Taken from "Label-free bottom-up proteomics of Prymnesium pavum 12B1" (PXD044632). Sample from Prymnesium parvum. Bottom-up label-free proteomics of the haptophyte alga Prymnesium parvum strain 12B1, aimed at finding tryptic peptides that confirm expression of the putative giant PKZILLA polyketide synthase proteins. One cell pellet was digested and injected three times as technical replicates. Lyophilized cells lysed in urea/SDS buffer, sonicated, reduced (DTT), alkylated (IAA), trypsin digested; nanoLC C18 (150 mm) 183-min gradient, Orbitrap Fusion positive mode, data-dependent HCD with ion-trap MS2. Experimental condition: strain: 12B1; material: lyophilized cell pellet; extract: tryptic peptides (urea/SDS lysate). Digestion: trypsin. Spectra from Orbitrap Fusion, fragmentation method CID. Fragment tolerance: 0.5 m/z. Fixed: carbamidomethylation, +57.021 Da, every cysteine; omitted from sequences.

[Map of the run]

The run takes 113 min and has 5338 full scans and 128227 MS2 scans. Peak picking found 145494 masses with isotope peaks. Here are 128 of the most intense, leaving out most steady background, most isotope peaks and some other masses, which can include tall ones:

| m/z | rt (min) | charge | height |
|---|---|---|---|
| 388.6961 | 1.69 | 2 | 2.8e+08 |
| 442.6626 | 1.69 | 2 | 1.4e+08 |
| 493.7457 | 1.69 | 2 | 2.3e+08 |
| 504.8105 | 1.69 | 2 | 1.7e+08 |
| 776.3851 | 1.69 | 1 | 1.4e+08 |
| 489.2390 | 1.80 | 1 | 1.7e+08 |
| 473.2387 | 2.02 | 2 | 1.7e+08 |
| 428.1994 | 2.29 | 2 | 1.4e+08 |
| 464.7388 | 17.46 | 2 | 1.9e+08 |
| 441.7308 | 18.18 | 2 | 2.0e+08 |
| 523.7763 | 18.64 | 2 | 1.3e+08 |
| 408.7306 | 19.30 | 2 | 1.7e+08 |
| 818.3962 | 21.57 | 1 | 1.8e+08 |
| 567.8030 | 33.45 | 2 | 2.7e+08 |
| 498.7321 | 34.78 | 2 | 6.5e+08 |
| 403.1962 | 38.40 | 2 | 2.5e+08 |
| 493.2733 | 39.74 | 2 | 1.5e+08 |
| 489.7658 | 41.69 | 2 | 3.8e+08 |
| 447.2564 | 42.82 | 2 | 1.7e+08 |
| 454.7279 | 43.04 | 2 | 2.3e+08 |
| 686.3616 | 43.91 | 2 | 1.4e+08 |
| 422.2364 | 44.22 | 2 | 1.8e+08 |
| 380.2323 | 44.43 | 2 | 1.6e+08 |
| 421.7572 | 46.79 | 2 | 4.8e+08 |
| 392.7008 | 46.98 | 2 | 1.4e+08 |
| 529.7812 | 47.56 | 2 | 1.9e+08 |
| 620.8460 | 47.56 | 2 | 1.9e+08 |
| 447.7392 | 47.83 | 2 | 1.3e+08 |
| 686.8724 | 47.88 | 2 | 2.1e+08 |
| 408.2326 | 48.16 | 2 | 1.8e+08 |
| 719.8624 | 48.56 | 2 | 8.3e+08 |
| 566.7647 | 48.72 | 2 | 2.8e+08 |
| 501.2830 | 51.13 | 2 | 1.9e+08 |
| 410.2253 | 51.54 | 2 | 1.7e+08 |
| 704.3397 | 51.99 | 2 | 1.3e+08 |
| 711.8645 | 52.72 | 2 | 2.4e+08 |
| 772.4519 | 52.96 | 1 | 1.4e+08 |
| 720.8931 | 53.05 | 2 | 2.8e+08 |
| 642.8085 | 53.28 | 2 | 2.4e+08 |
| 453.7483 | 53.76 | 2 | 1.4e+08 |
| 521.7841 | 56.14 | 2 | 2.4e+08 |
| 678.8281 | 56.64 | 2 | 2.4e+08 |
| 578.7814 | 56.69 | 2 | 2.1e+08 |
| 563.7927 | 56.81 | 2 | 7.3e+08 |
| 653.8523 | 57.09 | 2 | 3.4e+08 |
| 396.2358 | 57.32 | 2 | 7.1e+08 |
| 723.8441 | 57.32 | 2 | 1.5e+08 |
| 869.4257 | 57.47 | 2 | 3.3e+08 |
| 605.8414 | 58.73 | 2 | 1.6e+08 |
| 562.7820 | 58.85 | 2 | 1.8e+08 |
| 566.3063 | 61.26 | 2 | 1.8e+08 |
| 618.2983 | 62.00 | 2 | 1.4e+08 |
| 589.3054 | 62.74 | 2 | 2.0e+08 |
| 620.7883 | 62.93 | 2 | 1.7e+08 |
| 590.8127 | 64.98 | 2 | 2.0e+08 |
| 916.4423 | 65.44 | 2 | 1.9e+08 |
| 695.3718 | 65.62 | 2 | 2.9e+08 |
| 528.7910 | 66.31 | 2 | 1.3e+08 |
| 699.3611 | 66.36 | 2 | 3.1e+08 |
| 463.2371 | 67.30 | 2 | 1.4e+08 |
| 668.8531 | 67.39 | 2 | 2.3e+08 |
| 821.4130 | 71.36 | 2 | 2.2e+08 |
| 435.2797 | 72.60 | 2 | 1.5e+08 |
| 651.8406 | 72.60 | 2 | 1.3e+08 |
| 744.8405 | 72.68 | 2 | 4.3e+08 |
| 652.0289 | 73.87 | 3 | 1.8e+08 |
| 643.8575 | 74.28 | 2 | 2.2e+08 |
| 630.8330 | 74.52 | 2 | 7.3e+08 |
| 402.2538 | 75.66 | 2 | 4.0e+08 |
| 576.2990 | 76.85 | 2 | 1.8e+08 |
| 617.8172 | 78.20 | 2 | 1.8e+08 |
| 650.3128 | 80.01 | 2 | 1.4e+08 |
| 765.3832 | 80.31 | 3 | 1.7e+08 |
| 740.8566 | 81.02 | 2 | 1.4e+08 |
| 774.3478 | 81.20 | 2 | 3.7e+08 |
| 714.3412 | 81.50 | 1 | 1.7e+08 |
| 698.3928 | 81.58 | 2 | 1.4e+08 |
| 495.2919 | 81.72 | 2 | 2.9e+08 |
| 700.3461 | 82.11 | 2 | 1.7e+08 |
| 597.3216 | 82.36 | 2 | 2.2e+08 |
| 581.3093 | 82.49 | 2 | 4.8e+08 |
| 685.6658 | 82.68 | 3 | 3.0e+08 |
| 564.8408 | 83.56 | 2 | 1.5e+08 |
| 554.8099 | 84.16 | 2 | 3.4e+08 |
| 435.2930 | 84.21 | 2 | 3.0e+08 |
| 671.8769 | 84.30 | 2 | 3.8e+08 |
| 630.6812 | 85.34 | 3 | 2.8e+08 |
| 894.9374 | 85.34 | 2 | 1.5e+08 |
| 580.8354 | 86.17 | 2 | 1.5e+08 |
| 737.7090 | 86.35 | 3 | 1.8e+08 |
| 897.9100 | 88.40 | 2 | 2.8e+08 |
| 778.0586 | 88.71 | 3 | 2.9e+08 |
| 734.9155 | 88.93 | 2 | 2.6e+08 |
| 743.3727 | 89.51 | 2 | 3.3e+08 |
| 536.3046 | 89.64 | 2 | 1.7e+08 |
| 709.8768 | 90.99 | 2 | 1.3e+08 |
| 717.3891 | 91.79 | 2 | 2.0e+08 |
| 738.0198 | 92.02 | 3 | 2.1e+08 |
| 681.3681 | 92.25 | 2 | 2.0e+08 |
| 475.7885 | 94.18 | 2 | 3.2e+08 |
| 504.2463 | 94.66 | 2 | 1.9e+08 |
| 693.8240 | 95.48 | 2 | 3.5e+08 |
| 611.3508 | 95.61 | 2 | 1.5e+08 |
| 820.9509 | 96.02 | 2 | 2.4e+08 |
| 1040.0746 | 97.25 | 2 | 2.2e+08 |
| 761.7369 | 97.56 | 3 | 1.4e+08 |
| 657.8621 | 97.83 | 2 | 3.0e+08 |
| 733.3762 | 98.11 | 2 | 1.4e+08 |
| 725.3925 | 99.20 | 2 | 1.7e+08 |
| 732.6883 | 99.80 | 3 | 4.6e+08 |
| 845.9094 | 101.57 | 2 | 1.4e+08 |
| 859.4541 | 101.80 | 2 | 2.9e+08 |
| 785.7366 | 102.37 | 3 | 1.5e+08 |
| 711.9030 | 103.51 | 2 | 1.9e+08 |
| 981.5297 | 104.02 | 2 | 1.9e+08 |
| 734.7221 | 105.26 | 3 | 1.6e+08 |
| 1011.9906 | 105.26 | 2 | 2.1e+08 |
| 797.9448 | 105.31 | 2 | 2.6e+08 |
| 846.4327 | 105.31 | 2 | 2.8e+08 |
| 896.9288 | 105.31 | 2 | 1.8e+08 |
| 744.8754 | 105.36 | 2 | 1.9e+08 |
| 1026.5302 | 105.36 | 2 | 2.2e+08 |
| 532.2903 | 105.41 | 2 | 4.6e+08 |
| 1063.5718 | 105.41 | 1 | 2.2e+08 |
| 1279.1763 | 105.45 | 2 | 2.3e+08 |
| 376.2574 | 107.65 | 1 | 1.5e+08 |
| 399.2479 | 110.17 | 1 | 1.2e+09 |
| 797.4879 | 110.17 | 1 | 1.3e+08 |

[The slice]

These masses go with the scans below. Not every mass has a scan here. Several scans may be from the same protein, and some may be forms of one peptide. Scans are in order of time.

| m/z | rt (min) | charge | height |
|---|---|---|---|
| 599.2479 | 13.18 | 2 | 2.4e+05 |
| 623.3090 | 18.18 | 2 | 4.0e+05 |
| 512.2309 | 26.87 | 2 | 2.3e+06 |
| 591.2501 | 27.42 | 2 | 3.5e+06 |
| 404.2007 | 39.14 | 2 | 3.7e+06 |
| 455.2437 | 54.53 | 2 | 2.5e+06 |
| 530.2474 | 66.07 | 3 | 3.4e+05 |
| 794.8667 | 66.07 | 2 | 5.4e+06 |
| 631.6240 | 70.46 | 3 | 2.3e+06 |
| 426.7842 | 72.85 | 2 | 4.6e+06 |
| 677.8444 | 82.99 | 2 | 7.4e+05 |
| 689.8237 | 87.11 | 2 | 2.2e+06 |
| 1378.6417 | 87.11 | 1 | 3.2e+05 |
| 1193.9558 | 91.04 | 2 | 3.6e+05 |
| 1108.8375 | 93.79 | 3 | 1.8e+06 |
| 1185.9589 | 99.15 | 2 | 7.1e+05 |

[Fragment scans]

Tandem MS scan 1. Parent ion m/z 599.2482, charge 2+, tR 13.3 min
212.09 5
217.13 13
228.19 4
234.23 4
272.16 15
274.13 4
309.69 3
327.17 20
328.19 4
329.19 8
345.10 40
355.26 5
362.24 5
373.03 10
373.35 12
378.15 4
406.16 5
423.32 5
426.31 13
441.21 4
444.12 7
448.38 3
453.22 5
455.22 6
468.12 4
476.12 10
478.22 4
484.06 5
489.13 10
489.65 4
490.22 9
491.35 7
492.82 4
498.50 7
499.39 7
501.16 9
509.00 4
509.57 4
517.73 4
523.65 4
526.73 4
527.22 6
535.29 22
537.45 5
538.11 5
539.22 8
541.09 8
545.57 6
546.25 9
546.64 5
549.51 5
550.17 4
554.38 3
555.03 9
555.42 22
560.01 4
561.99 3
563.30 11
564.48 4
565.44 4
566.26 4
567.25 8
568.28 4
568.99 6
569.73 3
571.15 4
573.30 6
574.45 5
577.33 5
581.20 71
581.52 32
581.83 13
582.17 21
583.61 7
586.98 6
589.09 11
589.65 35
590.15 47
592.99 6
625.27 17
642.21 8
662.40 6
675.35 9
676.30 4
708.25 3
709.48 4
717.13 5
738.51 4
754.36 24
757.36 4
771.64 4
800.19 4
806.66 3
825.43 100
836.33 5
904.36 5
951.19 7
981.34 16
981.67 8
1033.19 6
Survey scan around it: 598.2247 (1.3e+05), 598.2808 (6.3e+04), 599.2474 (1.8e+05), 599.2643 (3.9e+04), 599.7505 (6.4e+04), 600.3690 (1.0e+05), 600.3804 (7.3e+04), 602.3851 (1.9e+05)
Candidates, best first: {"TDGVAESDEM[+15.9949]K": "99%"}
Source protein: CCHC-type domain-containing protein (AB1Y20_015513, A0AB34JXZ9)
Fragment annotation:
b2	217.13
b3	274.13
a4	345.10
b4-H2O	355.26
b4	373.35
y3	423.32
b5-H2O	426.31
b5	444.12
y4	538.11
b6-H2O	555.42
b6	573.30
precursor-H2O++	590.15
y5	625.27
b7-H2O	642.21
y6	754.36
b8-H2O	757.36
y7	825.43
b9	904.36
y9	981.34

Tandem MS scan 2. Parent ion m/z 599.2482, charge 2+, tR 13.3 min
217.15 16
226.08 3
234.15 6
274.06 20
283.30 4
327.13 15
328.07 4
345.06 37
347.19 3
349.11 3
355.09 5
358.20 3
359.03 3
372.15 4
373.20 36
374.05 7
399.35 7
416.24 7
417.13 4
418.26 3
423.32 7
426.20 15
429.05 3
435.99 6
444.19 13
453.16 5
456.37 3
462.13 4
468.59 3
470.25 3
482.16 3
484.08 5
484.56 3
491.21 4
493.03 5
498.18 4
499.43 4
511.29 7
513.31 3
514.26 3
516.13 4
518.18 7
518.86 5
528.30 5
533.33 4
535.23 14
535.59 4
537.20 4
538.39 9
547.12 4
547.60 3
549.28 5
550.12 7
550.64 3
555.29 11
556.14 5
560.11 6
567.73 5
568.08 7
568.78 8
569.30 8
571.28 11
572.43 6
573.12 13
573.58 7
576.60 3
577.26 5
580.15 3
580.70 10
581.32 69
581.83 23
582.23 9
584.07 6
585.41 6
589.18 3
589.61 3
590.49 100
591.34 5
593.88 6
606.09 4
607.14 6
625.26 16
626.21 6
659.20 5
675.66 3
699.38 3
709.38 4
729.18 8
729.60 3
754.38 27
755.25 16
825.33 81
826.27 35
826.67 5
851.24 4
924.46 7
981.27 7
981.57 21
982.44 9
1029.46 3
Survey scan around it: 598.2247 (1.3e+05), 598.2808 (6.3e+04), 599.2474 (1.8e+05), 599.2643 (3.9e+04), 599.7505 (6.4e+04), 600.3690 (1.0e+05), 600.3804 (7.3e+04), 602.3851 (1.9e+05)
The same precursor as scan 1 and at about the same time. Recurring here: scan 1's b5, b6, y3, y4, y5, y6, y7 and y9.
Candidates, best first: {"TDGVAESDEM[+15.9949]K": "99%"}
Source protein: CCHC-type domain-containing protein (AB1Y20_015513, A0AB34JXZ9)
Fragment annotation:
b2	217.15
b3	274.06
a4	345.06
b4-H2O	355.09
b4	373.20
b4 M+1	374.05
y3	423.32
b5-H2O	426.20
b5	444.19
y4	538.39
b6-H2O	555.29
b6-H2O M+1	556.14
b6	573.12
precursor-H2O++	590.49
y5	625.26
y5 M+1	626.21
y6	754.38
y6 M+1	755.25
y7	825.33
y7 M+1	826.27
y8	924.46
y9	981.57
y9 M+1	982.44

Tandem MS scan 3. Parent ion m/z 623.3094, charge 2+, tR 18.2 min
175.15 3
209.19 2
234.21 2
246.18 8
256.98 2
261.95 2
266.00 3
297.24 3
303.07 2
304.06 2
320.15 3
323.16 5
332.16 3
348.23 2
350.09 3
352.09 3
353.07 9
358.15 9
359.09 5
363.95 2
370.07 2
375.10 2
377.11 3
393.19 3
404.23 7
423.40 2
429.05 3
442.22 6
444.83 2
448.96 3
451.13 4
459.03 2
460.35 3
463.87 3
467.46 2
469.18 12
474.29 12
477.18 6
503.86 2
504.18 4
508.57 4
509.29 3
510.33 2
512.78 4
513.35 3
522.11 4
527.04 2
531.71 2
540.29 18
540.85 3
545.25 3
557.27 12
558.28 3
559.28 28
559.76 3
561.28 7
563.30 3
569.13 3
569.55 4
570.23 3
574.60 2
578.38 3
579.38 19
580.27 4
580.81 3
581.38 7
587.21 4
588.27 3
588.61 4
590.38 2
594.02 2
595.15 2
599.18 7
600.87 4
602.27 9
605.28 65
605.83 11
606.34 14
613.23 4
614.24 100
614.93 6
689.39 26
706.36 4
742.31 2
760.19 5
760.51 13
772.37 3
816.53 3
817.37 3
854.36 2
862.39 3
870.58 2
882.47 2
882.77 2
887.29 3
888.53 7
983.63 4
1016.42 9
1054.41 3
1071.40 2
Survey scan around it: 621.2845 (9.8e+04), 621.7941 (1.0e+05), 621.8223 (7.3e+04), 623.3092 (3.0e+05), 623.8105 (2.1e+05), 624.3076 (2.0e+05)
Candidates, best first: {"QTQQASQDLAR": "99%"}
Source protein: Smr domain-containing protein (AB1Y20_014612, A0AB34IDY6)
Fragment annotation:
y1	175.15
y2	246.18
b3	358.15
b4-NH3	469.18
y4	474.29
b5-NH3	540.29
b5	557.27
b5 M+1	558.28
y10++	559.28
y5	602.27
precursor-H2O++	614.24
y6	689.39
y7	760.51
b7	772.37
y8	888.53
y9	1016.42

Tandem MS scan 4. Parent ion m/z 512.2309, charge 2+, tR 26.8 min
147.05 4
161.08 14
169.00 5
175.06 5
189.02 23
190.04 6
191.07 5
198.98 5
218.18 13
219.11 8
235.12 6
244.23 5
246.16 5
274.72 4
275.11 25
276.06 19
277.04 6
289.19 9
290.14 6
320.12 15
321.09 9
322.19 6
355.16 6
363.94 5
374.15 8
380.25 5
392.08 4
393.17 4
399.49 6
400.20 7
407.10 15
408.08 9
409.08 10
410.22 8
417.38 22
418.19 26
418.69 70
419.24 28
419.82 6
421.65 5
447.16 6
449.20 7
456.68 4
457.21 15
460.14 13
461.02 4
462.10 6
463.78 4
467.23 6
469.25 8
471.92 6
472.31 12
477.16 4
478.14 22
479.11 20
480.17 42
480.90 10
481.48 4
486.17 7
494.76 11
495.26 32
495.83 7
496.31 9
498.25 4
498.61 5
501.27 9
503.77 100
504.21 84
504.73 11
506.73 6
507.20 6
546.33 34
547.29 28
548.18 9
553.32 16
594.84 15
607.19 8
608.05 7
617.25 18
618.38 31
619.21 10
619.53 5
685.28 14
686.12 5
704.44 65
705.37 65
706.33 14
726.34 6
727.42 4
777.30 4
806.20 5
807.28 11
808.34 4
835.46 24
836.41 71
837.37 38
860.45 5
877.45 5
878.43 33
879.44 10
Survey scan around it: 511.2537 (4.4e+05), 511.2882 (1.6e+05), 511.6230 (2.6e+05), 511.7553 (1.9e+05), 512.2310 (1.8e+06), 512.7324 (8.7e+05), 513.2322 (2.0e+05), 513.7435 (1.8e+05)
Candidates, best first: {"GMMSAEQAAK": "99%"}
Source protein: CCHC-type domain-containing protein (AB1Y20_015513, A0AB34JXZ9)
Fragment annotation:
y1	147.05
a2	161.08
b2	189.02
y2	218.18
y3	289.19
b3	320.12
y4-NH3	400.20
b4	407.10
y4	417.38
y8++	418.69
b5-H2O	460.14
b5-H2O M+1	461.02
b5	478.14
precursor-NH3++	504.21
y5	546.33
b6	607.19
y6	617.25
y7	704.44
b8	806.20
y8	835.46
b9	877.45

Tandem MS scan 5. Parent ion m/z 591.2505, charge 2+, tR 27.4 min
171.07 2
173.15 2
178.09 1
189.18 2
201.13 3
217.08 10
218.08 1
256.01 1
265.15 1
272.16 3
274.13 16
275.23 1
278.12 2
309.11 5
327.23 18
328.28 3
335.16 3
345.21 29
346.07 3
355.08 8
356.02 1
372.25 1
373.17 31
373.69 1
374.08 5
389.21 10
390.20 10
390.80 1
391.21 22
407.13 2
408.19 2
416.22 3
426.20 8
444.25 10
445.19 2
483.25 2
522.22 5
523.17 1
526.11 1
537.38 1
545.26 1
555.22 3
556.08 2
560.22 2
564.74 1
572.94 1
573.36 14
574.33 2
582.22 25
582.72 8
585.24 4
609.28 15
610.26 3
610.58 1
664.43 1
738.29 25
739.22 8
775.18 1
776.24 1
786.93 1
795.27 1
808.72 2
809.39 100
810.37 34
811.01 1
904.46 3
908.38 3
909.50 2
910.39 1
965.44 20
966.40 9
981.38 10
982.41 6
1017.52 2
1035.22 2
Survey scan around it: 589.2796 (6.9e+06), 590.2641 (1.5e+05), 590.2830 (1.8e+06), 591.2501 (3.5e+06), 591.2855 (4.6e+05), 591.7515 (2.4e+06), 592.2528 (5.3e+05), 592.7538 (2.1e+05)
Relative to scan 1, this peptide measures about 16.00 Da lighter. Recurring here: scan 1's b2, b3, b4, b5, b6 and b9. Shifted by that mass: that scan's y4 to 522.22, y5 to 609.28, y6 to 738.29, y7 to 809.39, y9 to 965.44.
Candidates, best first: {"TDGVAESDEMK": "99%"}
Source protein: CCHC-type domain-containing protein (AB1Y20_015513, A0AB34JXZ9)
Fragment annotation:
b2	217.08
b3	274.13
y2	278.12
a4	345.21
b4-H2O	355.08
b4-H2O M+1	356.02
b4	373.17
y3-H2O	389.21
y3-NH3	390.20
a5	416.22
b5-H2O	426.20
b5	444.25
b5 M+1	445.19
y9++	483.25
y4	522.22
y4 M+1	523.17
b6-H2O	555.22
b6	573.36
b6 M+1	574.33
precursor-H2O++	582.22
y5	609.28
y5 M+1	610.26
y6	738.29
y6 M+1	739.22
y7	809.39
y7 M+1	810.37
b9	904.46
y8	908.38
y8 M+1	909.50
y9	965.44
y9 M+1	966.40

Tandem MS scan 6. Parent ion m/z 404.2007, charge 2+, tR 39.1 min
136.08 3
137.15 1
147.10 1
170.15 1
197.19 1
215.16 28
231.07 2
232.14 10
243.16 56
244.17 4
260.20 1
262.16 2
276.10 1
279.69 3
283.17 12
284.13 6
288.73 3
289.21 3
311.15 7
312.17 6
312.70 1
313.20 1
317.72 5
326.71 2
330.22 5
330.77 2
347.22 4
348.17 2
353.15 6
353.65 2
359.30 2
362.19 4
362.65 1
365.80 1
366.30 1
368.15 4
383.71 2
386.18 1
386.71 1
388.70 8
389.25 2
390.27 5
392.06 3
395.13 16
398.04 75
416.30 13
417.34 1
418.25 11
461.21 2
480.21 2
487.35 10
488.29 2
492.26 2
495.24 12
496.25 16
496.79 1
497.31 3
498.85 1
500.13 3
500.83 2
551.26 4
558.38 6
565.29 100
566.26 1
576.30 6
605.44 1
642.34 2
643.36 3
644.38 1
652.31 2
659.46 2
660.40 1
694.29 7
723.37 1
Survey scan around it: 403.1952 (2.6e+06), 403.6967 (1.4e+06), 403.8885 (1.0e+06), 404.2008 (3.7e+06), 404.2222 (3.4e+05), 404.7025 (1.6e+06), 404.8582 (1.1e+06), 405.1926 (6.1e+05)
Candidates, best first: {"IEFADGR": "85%"}
Source protein: CCHC-type domain-containing protein (AB1Y20_015513, A0AB34JXZ9)
Fragment annotation:
a2 or y2-NH3	215.16
y2	232.14
b2	243.16
y5++	283.17
y3-NH3	330.22
y3	347.22
a3	362.19
b3	390.27
precursor-H2O++	395.13
y4	418.25
y5	565.29
y5 M+1	566.26
b5	576.30
y6	694.29

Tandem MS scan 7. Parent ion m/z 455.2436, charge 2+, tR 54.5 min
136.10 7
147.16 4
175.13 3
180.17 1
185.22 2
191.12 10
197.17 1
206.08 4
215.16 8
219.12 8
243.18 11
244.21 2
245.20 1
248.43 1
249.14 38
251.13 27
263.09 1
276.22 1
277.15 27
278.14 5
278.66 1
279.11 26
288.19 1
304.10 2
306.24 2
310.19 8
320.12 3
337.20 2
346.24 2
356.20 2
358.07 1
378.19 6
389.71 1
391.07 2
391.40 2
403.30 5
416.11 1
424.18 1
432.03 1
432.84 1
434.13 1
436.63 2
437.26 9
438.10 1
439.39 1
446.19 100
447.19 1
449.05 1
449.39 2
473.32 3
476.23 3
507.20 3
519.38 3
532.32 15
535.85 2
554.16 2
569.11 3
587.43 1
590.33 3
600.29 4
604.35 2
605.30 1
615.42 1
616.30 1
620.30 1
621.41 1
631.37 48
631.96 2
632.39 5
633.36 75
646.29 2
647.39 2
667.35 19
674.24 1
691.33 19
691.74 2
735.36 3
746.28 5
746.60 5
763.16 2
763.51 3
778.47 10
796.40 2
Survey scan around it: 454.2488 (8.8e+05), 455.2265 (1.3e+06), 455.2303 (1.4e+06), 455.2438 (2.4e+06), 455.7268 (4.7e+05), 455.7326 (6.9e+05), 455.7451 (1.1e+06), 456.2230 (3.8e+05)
Candidates, best first: {"YLNQLMK": "99%"}
Source protein: Phosphoribosyltransferase domain-containing protein (AB1Y20_004650, A0AB34IZE1)
Fragment annotation:
y1	147.16
a2	249.14
b2	277.15
y2	278.14
precursor-H2O++	446.19
b5	632.39
y5	633.36
a6	735.36
b6-NH3	746.28
b6	763.51

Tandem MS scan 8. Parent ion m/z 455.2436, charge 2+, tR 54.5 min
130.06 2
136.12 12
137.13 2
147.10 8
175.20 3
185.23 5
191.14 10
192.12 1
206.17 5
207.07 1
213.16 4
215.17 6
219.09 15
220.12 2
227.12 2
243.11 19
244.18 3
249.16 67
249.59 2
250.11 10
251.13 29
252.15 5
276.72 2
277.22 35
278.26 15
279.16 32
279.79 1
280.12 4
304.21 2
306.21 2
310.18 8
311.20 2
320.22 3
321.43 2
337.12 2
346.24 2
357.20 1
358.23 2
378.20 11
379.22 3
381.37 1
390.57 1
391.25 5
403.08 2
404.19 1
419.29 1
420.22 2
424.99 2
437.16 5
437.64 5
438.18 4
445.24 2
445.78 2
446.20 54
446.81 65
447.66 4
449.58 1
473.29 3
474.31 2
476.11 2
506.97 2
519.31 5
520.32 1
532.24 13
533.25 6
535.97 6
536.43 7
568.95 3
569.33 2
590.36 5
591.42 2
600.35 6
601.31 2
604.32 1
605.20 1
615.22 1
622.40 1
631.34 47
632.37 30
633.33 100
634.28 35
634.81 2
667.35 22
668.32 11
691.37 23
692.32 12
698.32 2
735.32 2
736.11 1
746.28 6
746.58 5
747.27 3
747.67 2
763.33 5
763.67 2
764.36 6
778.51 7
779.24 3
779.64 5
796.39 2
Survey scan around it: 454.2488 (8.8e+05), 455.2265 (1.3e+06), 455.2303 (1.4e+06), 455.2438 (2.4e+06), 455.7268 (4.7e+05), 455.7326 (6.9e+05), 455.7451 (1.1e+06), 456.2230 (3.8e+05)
The same precursor as scan 7 and at about the same time. Recurring here: scan 7's b2, b6, y1 and y5.
Candidates, best first: {"YLNQLMK": "99%"}
Source protein: Phosphoribosyltransferase domain-containing protein (AB1Y20_004650, A0AB34IZE1)
Fragment annotation:
y1	147.10
a2	249.16
b2	277.22
precursor-H2O++	446.20
y5	633.33
y5 M+1	634.28
b6	763.33

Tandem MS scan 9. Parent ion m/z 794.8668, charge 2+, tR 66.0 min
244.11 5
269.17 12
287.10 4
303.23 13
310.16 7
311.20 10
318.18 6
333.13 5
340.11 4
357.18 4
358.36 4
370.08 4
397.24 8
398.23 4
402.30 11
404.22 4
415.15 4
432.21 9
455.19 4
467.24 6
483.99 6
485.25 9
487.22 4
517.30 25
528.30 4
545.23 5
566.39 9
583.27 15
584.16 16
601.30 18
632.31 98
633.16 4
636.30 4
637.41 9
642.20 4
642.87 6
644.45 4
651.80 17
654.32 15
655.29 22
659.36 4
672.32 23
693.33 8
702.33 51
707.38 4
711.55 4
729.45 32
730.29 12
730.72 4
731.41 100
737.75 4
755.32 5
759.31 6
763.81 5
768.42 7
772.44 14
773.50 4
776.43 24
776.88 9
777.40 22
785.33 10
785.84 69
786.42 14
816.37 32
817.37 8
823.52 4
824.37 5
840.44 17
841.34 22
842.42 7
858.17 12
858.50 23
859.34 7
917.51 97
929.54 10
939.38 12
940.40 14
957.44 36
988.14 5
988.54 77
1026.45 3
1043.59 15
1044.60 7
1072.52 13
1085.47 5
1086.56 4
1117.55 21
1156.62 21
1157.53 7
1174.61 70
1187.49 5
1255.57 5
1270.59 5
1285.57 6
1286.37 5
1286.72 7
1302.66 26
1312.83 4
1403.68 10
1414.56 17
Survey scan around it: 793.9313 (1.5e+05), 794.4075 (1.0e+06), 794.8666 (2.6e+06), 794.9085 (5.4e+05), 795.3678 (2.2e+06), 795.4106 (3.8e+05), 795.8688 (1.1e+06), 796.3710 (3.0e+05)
Candidates, best first: {"NATQGEAWVDDVQR": "99%"}
Source protein: CCHC-type domain-containing protein (AB1Y20_015513, A0AB34JXZ9)
Fragment annotation:
b3-H2O	269.17
b3	287.10
y2	303.23
b4-H2O	397.24
y3	402.30
b4	415.15
b5-NH3	455.19
y4	517.30
b6-H2O	583.27
b6-NH3	584.16
b6	601.30
y5	632.31
y5 M+1	633.16
y11++	651.80
b7-H2O	654.32
b7-NH3	655.29
b7	672.32
y12++	702.33
y6	731.41
precursor-H2O++	785.84
b8-H2O	840.44
b8-NH3	841.34
b8-NH3 M+1	842.42
b8	858.50
b8 M+1	859.34
y7	917.51
a9	929.54
b9-H2O	939.38
b9-NH3	940.40
b9	957.44
y8	988.54
b10	1072.52
y9	1117.55
y10-H2O	1156.62
y10	1174.61
b11	1187.49
y11-NH3	1285.57
y11-NH3 M+1	1286.37
b12	1286.72
y11	1302.66
y12	1403.68
b13	1414.56

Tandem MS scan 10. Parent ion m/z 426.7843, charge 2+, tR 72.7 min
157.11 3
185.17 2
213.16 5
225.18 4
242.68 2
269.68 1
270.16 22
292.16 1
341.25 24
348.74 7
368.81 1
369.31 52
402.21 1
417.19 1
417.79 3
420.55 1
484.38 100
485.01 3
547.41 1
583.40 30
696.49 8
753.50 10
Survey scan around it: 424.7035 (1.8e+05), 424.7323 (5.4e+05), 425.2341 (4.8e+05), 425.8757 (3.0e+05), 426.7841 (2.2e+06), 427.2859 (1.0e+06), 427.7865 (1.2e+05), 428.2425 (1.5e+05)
Candidates, best first: {"VGIVPVLR": "99%"}
Source protein: Phosphoribosyltransferase domain-containing protein (AB1Y20_004650, A0AB34IZE1)
Fragment annotation:
b3	270.16
a4	341.25
y6++	348.74
b4 or y3-H2O	369.31
precursor-H2O++	417.79
y4	484.38
b6-H2O	547.41
y5	583.40
y6	696.49
y7	753.50

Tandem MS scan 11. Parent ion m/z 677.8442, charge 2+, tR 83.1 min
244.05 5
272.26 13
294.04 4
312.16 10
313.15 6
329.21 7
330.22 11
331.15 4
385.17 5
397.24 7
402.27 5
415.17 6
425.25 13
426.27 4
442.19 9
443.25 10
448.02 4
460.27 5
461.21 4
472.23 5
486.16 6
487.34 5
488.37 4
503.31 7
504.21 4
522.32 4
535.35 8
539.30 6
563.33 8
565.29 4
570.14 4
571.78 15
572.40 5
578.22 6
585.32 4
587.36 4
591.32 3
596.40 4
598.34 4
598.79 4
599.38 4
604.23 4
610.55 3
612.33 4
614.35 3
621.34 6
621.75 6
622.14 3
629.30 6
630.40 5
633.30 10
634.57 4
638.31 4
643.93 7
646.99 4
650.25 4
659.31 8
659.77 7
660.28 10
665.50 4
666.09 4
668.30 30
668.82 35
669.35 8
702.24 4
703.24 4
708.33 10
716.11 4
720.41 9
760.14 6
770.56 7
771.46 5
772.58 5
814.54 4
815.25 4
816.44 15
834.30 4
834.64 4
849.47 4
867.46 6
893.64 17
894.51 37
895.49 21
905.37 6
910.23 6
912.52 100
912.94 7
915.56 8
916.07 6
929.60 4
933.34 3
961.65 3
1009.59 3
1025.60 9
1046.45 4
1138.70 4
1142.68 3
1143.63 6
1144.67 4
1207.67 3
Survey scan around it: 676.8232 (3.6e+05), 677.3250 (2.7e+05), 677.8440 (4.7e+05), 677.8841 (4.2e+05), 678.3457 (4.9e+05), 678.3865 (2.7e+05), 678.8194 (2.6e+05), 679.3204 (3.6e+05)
Candidates, best first: {"ESLLPVEYYNK": "99%"}
Source protein: Phosphoribosyltransferase domain-containing protein (AB1Y20_004650, A0AB34IZE1)
Fragment annotation:
b3-H2O	312.16
b3	330.22
b4-H2O	425.25
b4-H2O M+1	426.27
b4	443.25
b5-H2O	522.32
y4	587.36
b6-H2O	621.34
precursor-H2O++	668.82
y7-H2O	894.51
y7-H2O M+1	895.49
y7	912.52
y8	1025.60
y9	1138.70
y10-H2O	1207.67

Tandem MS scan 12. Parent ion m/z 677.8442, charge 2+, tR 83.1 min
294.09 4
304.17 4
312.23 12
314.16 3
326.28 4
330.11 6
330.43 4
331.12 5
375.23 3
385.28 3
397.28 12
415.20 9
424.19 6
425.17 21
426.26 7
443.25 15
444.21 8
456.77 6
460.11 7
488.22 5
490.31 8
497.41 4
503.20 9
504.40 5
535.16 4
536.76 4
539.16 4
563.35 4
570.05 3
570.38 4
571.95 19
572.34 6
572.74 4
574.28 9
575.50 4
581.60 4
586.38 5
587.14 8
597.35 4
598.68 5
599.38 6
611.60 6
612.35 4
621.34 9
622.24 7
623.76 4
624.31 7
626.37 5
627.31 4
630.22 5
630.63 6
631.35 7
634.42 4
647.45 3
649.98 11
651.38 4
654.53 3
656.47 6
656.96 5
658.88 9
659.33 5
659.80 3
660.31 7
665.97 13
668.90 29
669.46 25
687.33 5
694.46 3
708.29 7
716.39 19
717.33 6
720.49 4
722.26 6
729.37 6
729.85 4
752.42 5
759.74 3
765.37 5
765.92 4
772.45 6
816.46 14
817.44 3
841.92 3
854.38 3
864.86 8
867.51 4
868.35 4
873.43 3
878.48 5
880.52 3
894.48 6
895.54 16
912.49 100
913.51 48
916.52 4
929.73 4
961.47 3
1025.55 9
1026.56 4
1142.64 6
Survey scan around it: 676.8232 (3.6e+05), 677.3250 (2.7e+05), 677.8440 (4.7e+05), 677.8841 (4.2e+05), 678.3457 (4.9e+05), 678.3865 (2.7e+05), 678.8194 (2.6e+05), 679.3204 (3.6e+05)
Same precursor as scan 11 and at about the same time. Recurring here: scan 11's b3, b4, y7 and y8.
Candidates, best first: {"ESLLPVEYYNK": "99%"}
Source protein: Phosphoribosyltransferase domain-containing protein (AB1Y20_004650, A0AB34IZE1)
Fragment annotation:
b3-H2O	312.23
b3	330.11
a4	415.20
y3	424.19
b4-H2O	425.17
b4-H2O M+1	426.26
b4	443.25
b6-H2O	621.34
precursor-H2O++	668.90
y5	716.39
y5 M+1	717.33
y7-H2O	894.48
y7	912.49
y7 M+1	913.51
y8	1025.55
y8 M+1	1026.56

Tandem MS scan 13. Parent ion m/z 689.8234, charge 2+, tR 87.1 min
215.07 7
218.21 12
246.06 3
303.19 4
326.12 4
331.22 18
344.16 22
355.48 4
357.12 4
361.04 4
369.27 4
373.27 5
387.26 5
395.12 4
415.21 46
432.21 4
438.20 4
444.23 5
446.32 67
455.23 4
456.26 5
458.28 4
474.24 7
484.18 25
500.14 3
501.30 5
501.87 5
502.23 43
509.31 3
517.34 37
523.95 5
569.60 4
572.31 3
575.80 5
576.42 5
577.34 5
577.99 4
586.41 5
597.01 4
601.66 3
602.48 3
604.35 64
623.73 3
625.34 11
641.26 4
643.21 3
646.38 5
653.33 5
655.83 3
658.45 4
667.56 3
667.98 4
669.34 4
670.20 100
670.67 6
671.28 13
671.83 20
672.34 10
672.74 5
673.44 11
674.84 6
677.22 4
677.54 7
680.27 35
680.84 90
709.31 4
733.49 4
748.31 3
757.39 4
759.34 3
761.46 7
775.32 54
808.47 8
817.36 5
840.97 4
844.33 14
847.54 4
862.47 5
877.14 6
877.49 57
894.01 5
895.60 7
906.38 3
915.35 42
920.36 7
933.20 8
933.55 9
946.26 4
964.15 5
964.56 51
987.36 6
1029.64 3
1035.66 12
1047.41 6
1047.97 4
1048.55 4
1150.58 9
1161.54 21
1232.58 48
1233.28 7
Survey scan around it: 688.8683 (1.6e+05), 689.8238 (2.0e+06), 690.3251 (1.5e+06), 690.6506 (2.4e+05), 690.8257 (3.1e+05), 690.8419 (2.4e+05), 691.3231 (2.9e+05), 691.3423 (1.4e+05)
Candidates, best first: {"[+42.0106]-SVDASWSSADLAK": "99%"}
Source protein: CCHC-type domain-containing protein (AB1Y20_015513, A0AB34JXZ9)
Fragment annotation:
y2	218.21
b3-H2O	326.12
y3	331.22
b3	344.16
a4	387.26
b4	415.21
y4	446.32
a5	474.24
b5-H2O	484.18
b5	502.23
y5	517.34
y6-H2O	586.41
y6	604.35
y12++	625.34
y7-H2O	673.44
precursor-H2O++	680.84
b7-H2O	757.39
b7	775.32
b8-H2O	844.33
b8	862.47
y8	877.49
b9-H2O	915.35
b9	933.55
y9	964.56
y10	1035.66
y11	1150.58
b11	1161.54
b12	1232.58

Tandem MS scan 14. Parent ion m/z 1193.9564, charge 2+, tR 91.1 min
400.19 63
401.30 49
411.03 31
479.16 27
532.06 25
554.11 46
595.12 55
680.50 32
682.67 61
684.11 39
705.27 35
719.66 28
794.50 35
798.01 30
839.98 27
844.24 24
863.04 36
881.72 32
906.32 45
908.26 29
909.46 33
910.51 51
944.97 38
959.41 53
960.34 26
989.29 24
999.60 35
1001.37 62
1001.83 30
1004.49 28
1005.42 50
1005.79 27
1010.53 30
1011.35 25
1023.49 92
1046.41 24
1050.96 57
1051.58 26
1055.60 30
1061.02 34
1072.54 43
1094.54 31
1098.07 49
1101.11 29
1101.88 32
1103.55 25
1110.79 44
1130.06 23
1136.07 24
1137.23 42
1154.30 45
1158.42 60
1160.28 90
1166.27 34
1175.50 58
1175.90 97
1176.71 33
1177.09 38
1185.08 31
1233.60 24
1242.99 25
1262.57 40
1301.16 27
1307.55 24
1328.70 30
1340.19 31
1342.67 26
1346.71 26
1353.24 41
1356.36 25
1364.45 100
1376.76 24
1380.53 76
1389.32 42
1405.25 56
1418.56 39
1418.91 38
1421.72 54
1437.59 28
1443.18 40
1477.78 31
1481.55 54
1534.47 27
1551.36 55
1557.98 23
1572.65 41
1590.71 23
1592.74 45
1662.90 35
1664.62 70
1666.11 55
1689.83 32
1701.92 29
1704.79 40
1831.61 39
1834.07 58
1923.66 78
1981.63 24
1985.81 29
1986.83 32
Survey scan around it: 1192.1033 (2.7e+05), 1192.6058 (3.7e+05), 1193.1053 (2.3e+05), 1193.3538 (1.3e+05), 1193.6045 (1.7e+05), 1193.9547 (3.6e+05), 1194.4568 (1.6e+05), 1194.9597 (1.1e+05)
Candidates, best first: {"M[+15.9949]FGTGPEDATPLEDDEAMQDDS": "80%", "MFGTGPEDATPLEDDEAM[+15.9949]QDDS": "5%"}
The site of the modification is ambiguous.
Source protein: Phosphoribosyltransferase domain-containing protein (AB1Y20_004650, A0AB34IZE1)
Fragment annotation (top candidate):
y5	595.12
y8	910.51
b10-H2O	1005.42
b10	1023.49
y10	1154.30
precursor-H2O++	1185.08
b12	1233.60
y12	1364.45
b15	1592.74
b18	1923.66

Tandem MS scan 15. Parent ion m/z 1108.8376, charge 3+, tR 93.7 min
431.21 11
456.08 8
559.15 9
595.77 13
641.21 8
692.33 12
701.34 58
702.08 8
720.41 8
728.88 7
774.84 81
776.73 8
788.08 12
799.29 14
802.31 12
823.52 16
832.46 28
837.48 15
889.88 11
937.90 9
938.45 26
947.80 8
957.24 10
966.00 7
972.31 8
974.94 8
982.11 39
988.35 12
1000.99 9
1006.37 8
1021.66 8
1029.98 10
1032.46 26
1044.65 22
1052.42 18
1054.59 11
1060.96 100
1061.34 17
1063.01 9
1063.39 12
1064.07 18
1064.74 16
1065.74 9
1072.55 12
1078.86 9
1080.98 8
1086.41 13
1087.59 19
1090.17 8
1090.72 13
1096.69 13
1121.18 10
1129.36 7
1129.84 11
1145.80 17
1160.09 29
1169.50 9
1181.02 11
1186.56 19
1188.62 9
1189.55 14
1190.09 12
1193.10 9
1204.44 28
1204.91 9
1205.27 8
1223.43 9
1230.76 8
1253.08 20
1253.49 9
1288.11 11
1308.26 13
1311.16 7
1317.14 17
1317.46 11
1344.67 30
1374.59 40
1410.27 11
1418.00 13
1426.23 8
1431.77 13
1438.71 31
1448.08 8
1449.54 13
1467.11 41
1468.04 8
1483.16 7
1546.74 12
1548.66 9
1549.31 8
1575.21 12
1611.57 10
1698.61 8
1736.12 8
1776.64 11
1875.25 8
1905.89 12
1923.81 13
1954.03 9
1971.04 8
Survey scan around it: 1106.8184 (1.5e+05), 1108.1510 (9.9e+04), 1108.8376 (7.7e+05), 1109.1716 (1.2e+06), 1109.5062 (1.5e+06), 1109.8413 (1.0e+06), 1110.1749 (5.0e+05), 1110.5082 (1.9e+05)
Candidates, best first: {"GGGGYGGADQGEVVGTSPDDFPDLNFGQRPTTR": "99%"}
Source protein: CCHC-type domain-containing protein (AB1Y20_015513, A0AB34JXZ9)
Fragment annotation:
b6-H2O	431.21
y4-H2O	456.08
b8-H2O	559.15
b9	692.33
y12++	701.34
y13++	774.84
b10-H2O	802.31
y14++	832.46
y15++	889.88
y16++	938.45
y17++	982.11
b12-H2O	988.35
b12	1006.37
y18++	1032.46
y19++	1060.96
y32+++	1090.17
y21++	1160.09
b14-H2O	1186.56
y10	1189.55
b14	1204.44
y23++	1253.08
y24++	1317.14
b16-H2O	1344.67
y25++	1374.59
y26++	1410.27
b29++	1426.23
y27++	1438.71
b17	1449.54
y28++	1467.11
b18	1546.74
y13 or y29++	1548.66
b20	1776.64
b21	1923.81

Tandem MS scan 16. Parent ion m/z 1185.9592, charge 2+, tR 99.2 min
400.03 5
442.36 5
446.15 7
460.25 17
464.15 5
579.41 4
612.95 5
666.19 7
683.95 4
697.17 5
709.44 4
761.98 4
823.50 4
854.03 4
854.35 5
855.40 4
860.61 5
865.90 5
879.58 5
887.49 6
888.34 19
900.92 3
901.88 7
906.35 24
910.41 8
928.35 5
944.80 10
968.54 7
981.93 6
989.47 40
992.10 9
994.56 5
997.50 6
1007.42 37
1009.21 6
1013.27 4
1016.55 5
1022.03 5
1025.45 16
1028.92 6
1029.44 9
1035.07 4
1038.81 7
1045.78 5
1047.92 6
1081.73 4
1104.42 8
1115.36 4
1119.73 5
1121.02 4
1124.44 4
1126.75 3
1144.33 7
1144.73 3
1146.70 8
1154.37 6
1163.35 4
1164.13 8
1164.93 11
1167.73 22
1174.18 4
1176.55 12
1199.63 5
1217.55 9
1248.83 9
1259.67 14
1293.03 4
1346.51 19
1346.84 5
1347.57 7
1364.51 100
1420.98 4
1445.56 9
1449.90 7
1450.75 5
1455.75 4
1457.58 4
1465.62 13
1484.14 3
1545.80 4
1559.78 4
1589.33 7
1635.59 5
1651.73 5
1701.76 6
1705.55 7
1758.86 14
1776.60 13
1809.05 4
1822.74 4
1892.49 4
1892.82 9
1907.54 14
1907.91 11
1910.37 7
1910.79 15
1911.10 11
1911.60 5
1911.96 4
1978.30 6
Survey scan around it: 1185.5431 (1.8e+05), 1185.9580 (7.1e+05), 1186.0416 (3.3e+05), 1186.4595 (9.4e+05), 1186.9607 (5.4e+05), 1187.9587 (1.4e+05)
Candidates, best first: {"MFGTGPEDATPLEDDEAMQDDS": "90%"}
Source protein: Phosphoribosyltransferase domain-containing protein (AB1Y20_004650, A0AB34IZE1)
Fragment annotation:
y4-H2O	446.15
y4	464.15
y6	666.19
b9-H2O	888.34
b9	906.35
y8	910.41
b10-H2O	989.47
b10	1007.42
y9	1025.45
b11	1104.42
y10	1154.37
b12-H2O	1199.63
b12	1217.55
b13	1346.51
y12	1364.51
y13	1465.62
y15	1651.73
b16	1705.55
b17-H2O	1758.86
b17	1776.60
b18	1907.54

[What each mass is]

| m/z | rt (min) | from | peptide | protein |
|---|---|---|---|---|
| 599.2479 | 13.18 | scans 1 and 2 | TDGVAESDEM[+15.9949]K | CCHC-type domain-containing protein (A0AB34JXZ9) |
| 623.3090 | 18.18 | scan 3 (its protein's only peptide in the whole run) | QTQQASQDLAR | Smr domain-containing protein (A0AB34IDY6) (rests on one peptide) |
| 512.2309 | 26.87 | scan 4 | GMMSAEQAAK | CCHC-type domain-containing protein (A0AB34JXZ9) |
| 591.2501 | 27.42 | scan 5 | TDGVAESDEMK | CCHC-type domain-containing protein (A0AB34JXZ9) |
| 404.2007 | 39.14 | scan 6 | IEFADGR | CCHC-type domain-containing protein (A0AB34JXZ9) |
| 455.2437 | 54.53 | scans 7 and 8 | YLNQLMK | Phosphoribosyltransferase domain-containing protein (A0AB34IZE1) |
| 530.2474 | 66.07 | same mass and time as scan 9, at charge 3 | NATQGEAWVDDVQR | CCHC-type domain-containing protein (A0AB34JXZ9) |
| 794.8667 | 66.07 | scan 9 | NATQGEAWVDDVQR | CCHC-type domain-containing protein (A0AB34JXZ9) |
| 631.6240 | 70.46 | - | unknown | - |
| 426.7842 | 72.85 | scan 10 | VGIVPVLR | Phosphoribosyltransferase domain-containing protein (A0AB34IZE1) |
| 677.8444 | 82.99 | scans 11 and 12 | ESLLPVEYYNK | Phosphoribosyltransferase domain-containing protein (A0AB34IZE1) |
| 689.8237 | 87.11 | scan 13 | [+42.0106]-SVDASWSSADLAK | CCHC-type domain-containing protein (A0AB34JXZ9) |
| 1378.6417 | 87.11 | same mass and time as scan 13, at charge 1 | [+42.0106]-SVDASWSSADLAK | CCHC-type domain-containing protein (A0AB34JXZ9) |
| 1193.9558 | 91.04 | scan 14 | M[+15.9949]FGTGPEDATPLEDDEAMQDDS (site uncertain) | Phosphoribosyltransferase domain-containing protein (A0AB34IZE1) |
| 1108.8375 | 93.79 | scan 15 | GGGGYGGADQGEVVGTSPDDFPDLNFGQRPTTR | CCHC-type domain-containing protein (A0AB34JXZ9) |
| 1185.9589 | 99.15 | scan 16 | MFGTGPEDATPLEDDEAMQDDS | Phosphoribosyltransferase domain-containing protein (A0AB34IZE1) |

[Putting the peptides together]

- Scans 1, 2, 4, 5, 6, 9, 13 and 15: 6 peptides of CCHC-type domain-containing protein (AB1Y20_015513, A0AB34JXZ9). These scans cover residues 2-14, 69-82, 86-106, 118-124 and 275-307 of its 310 residues.
- Scans 7, 8, 10, 11, 12, 14 and 16: 4 peptides of Phosphoribosyltransferase domain-containing protein (AB1Y20_004650, A0AB34IZE1). These scans cover residues 27-33, 70-77, 105-115 and 212-233 of its 233 residues.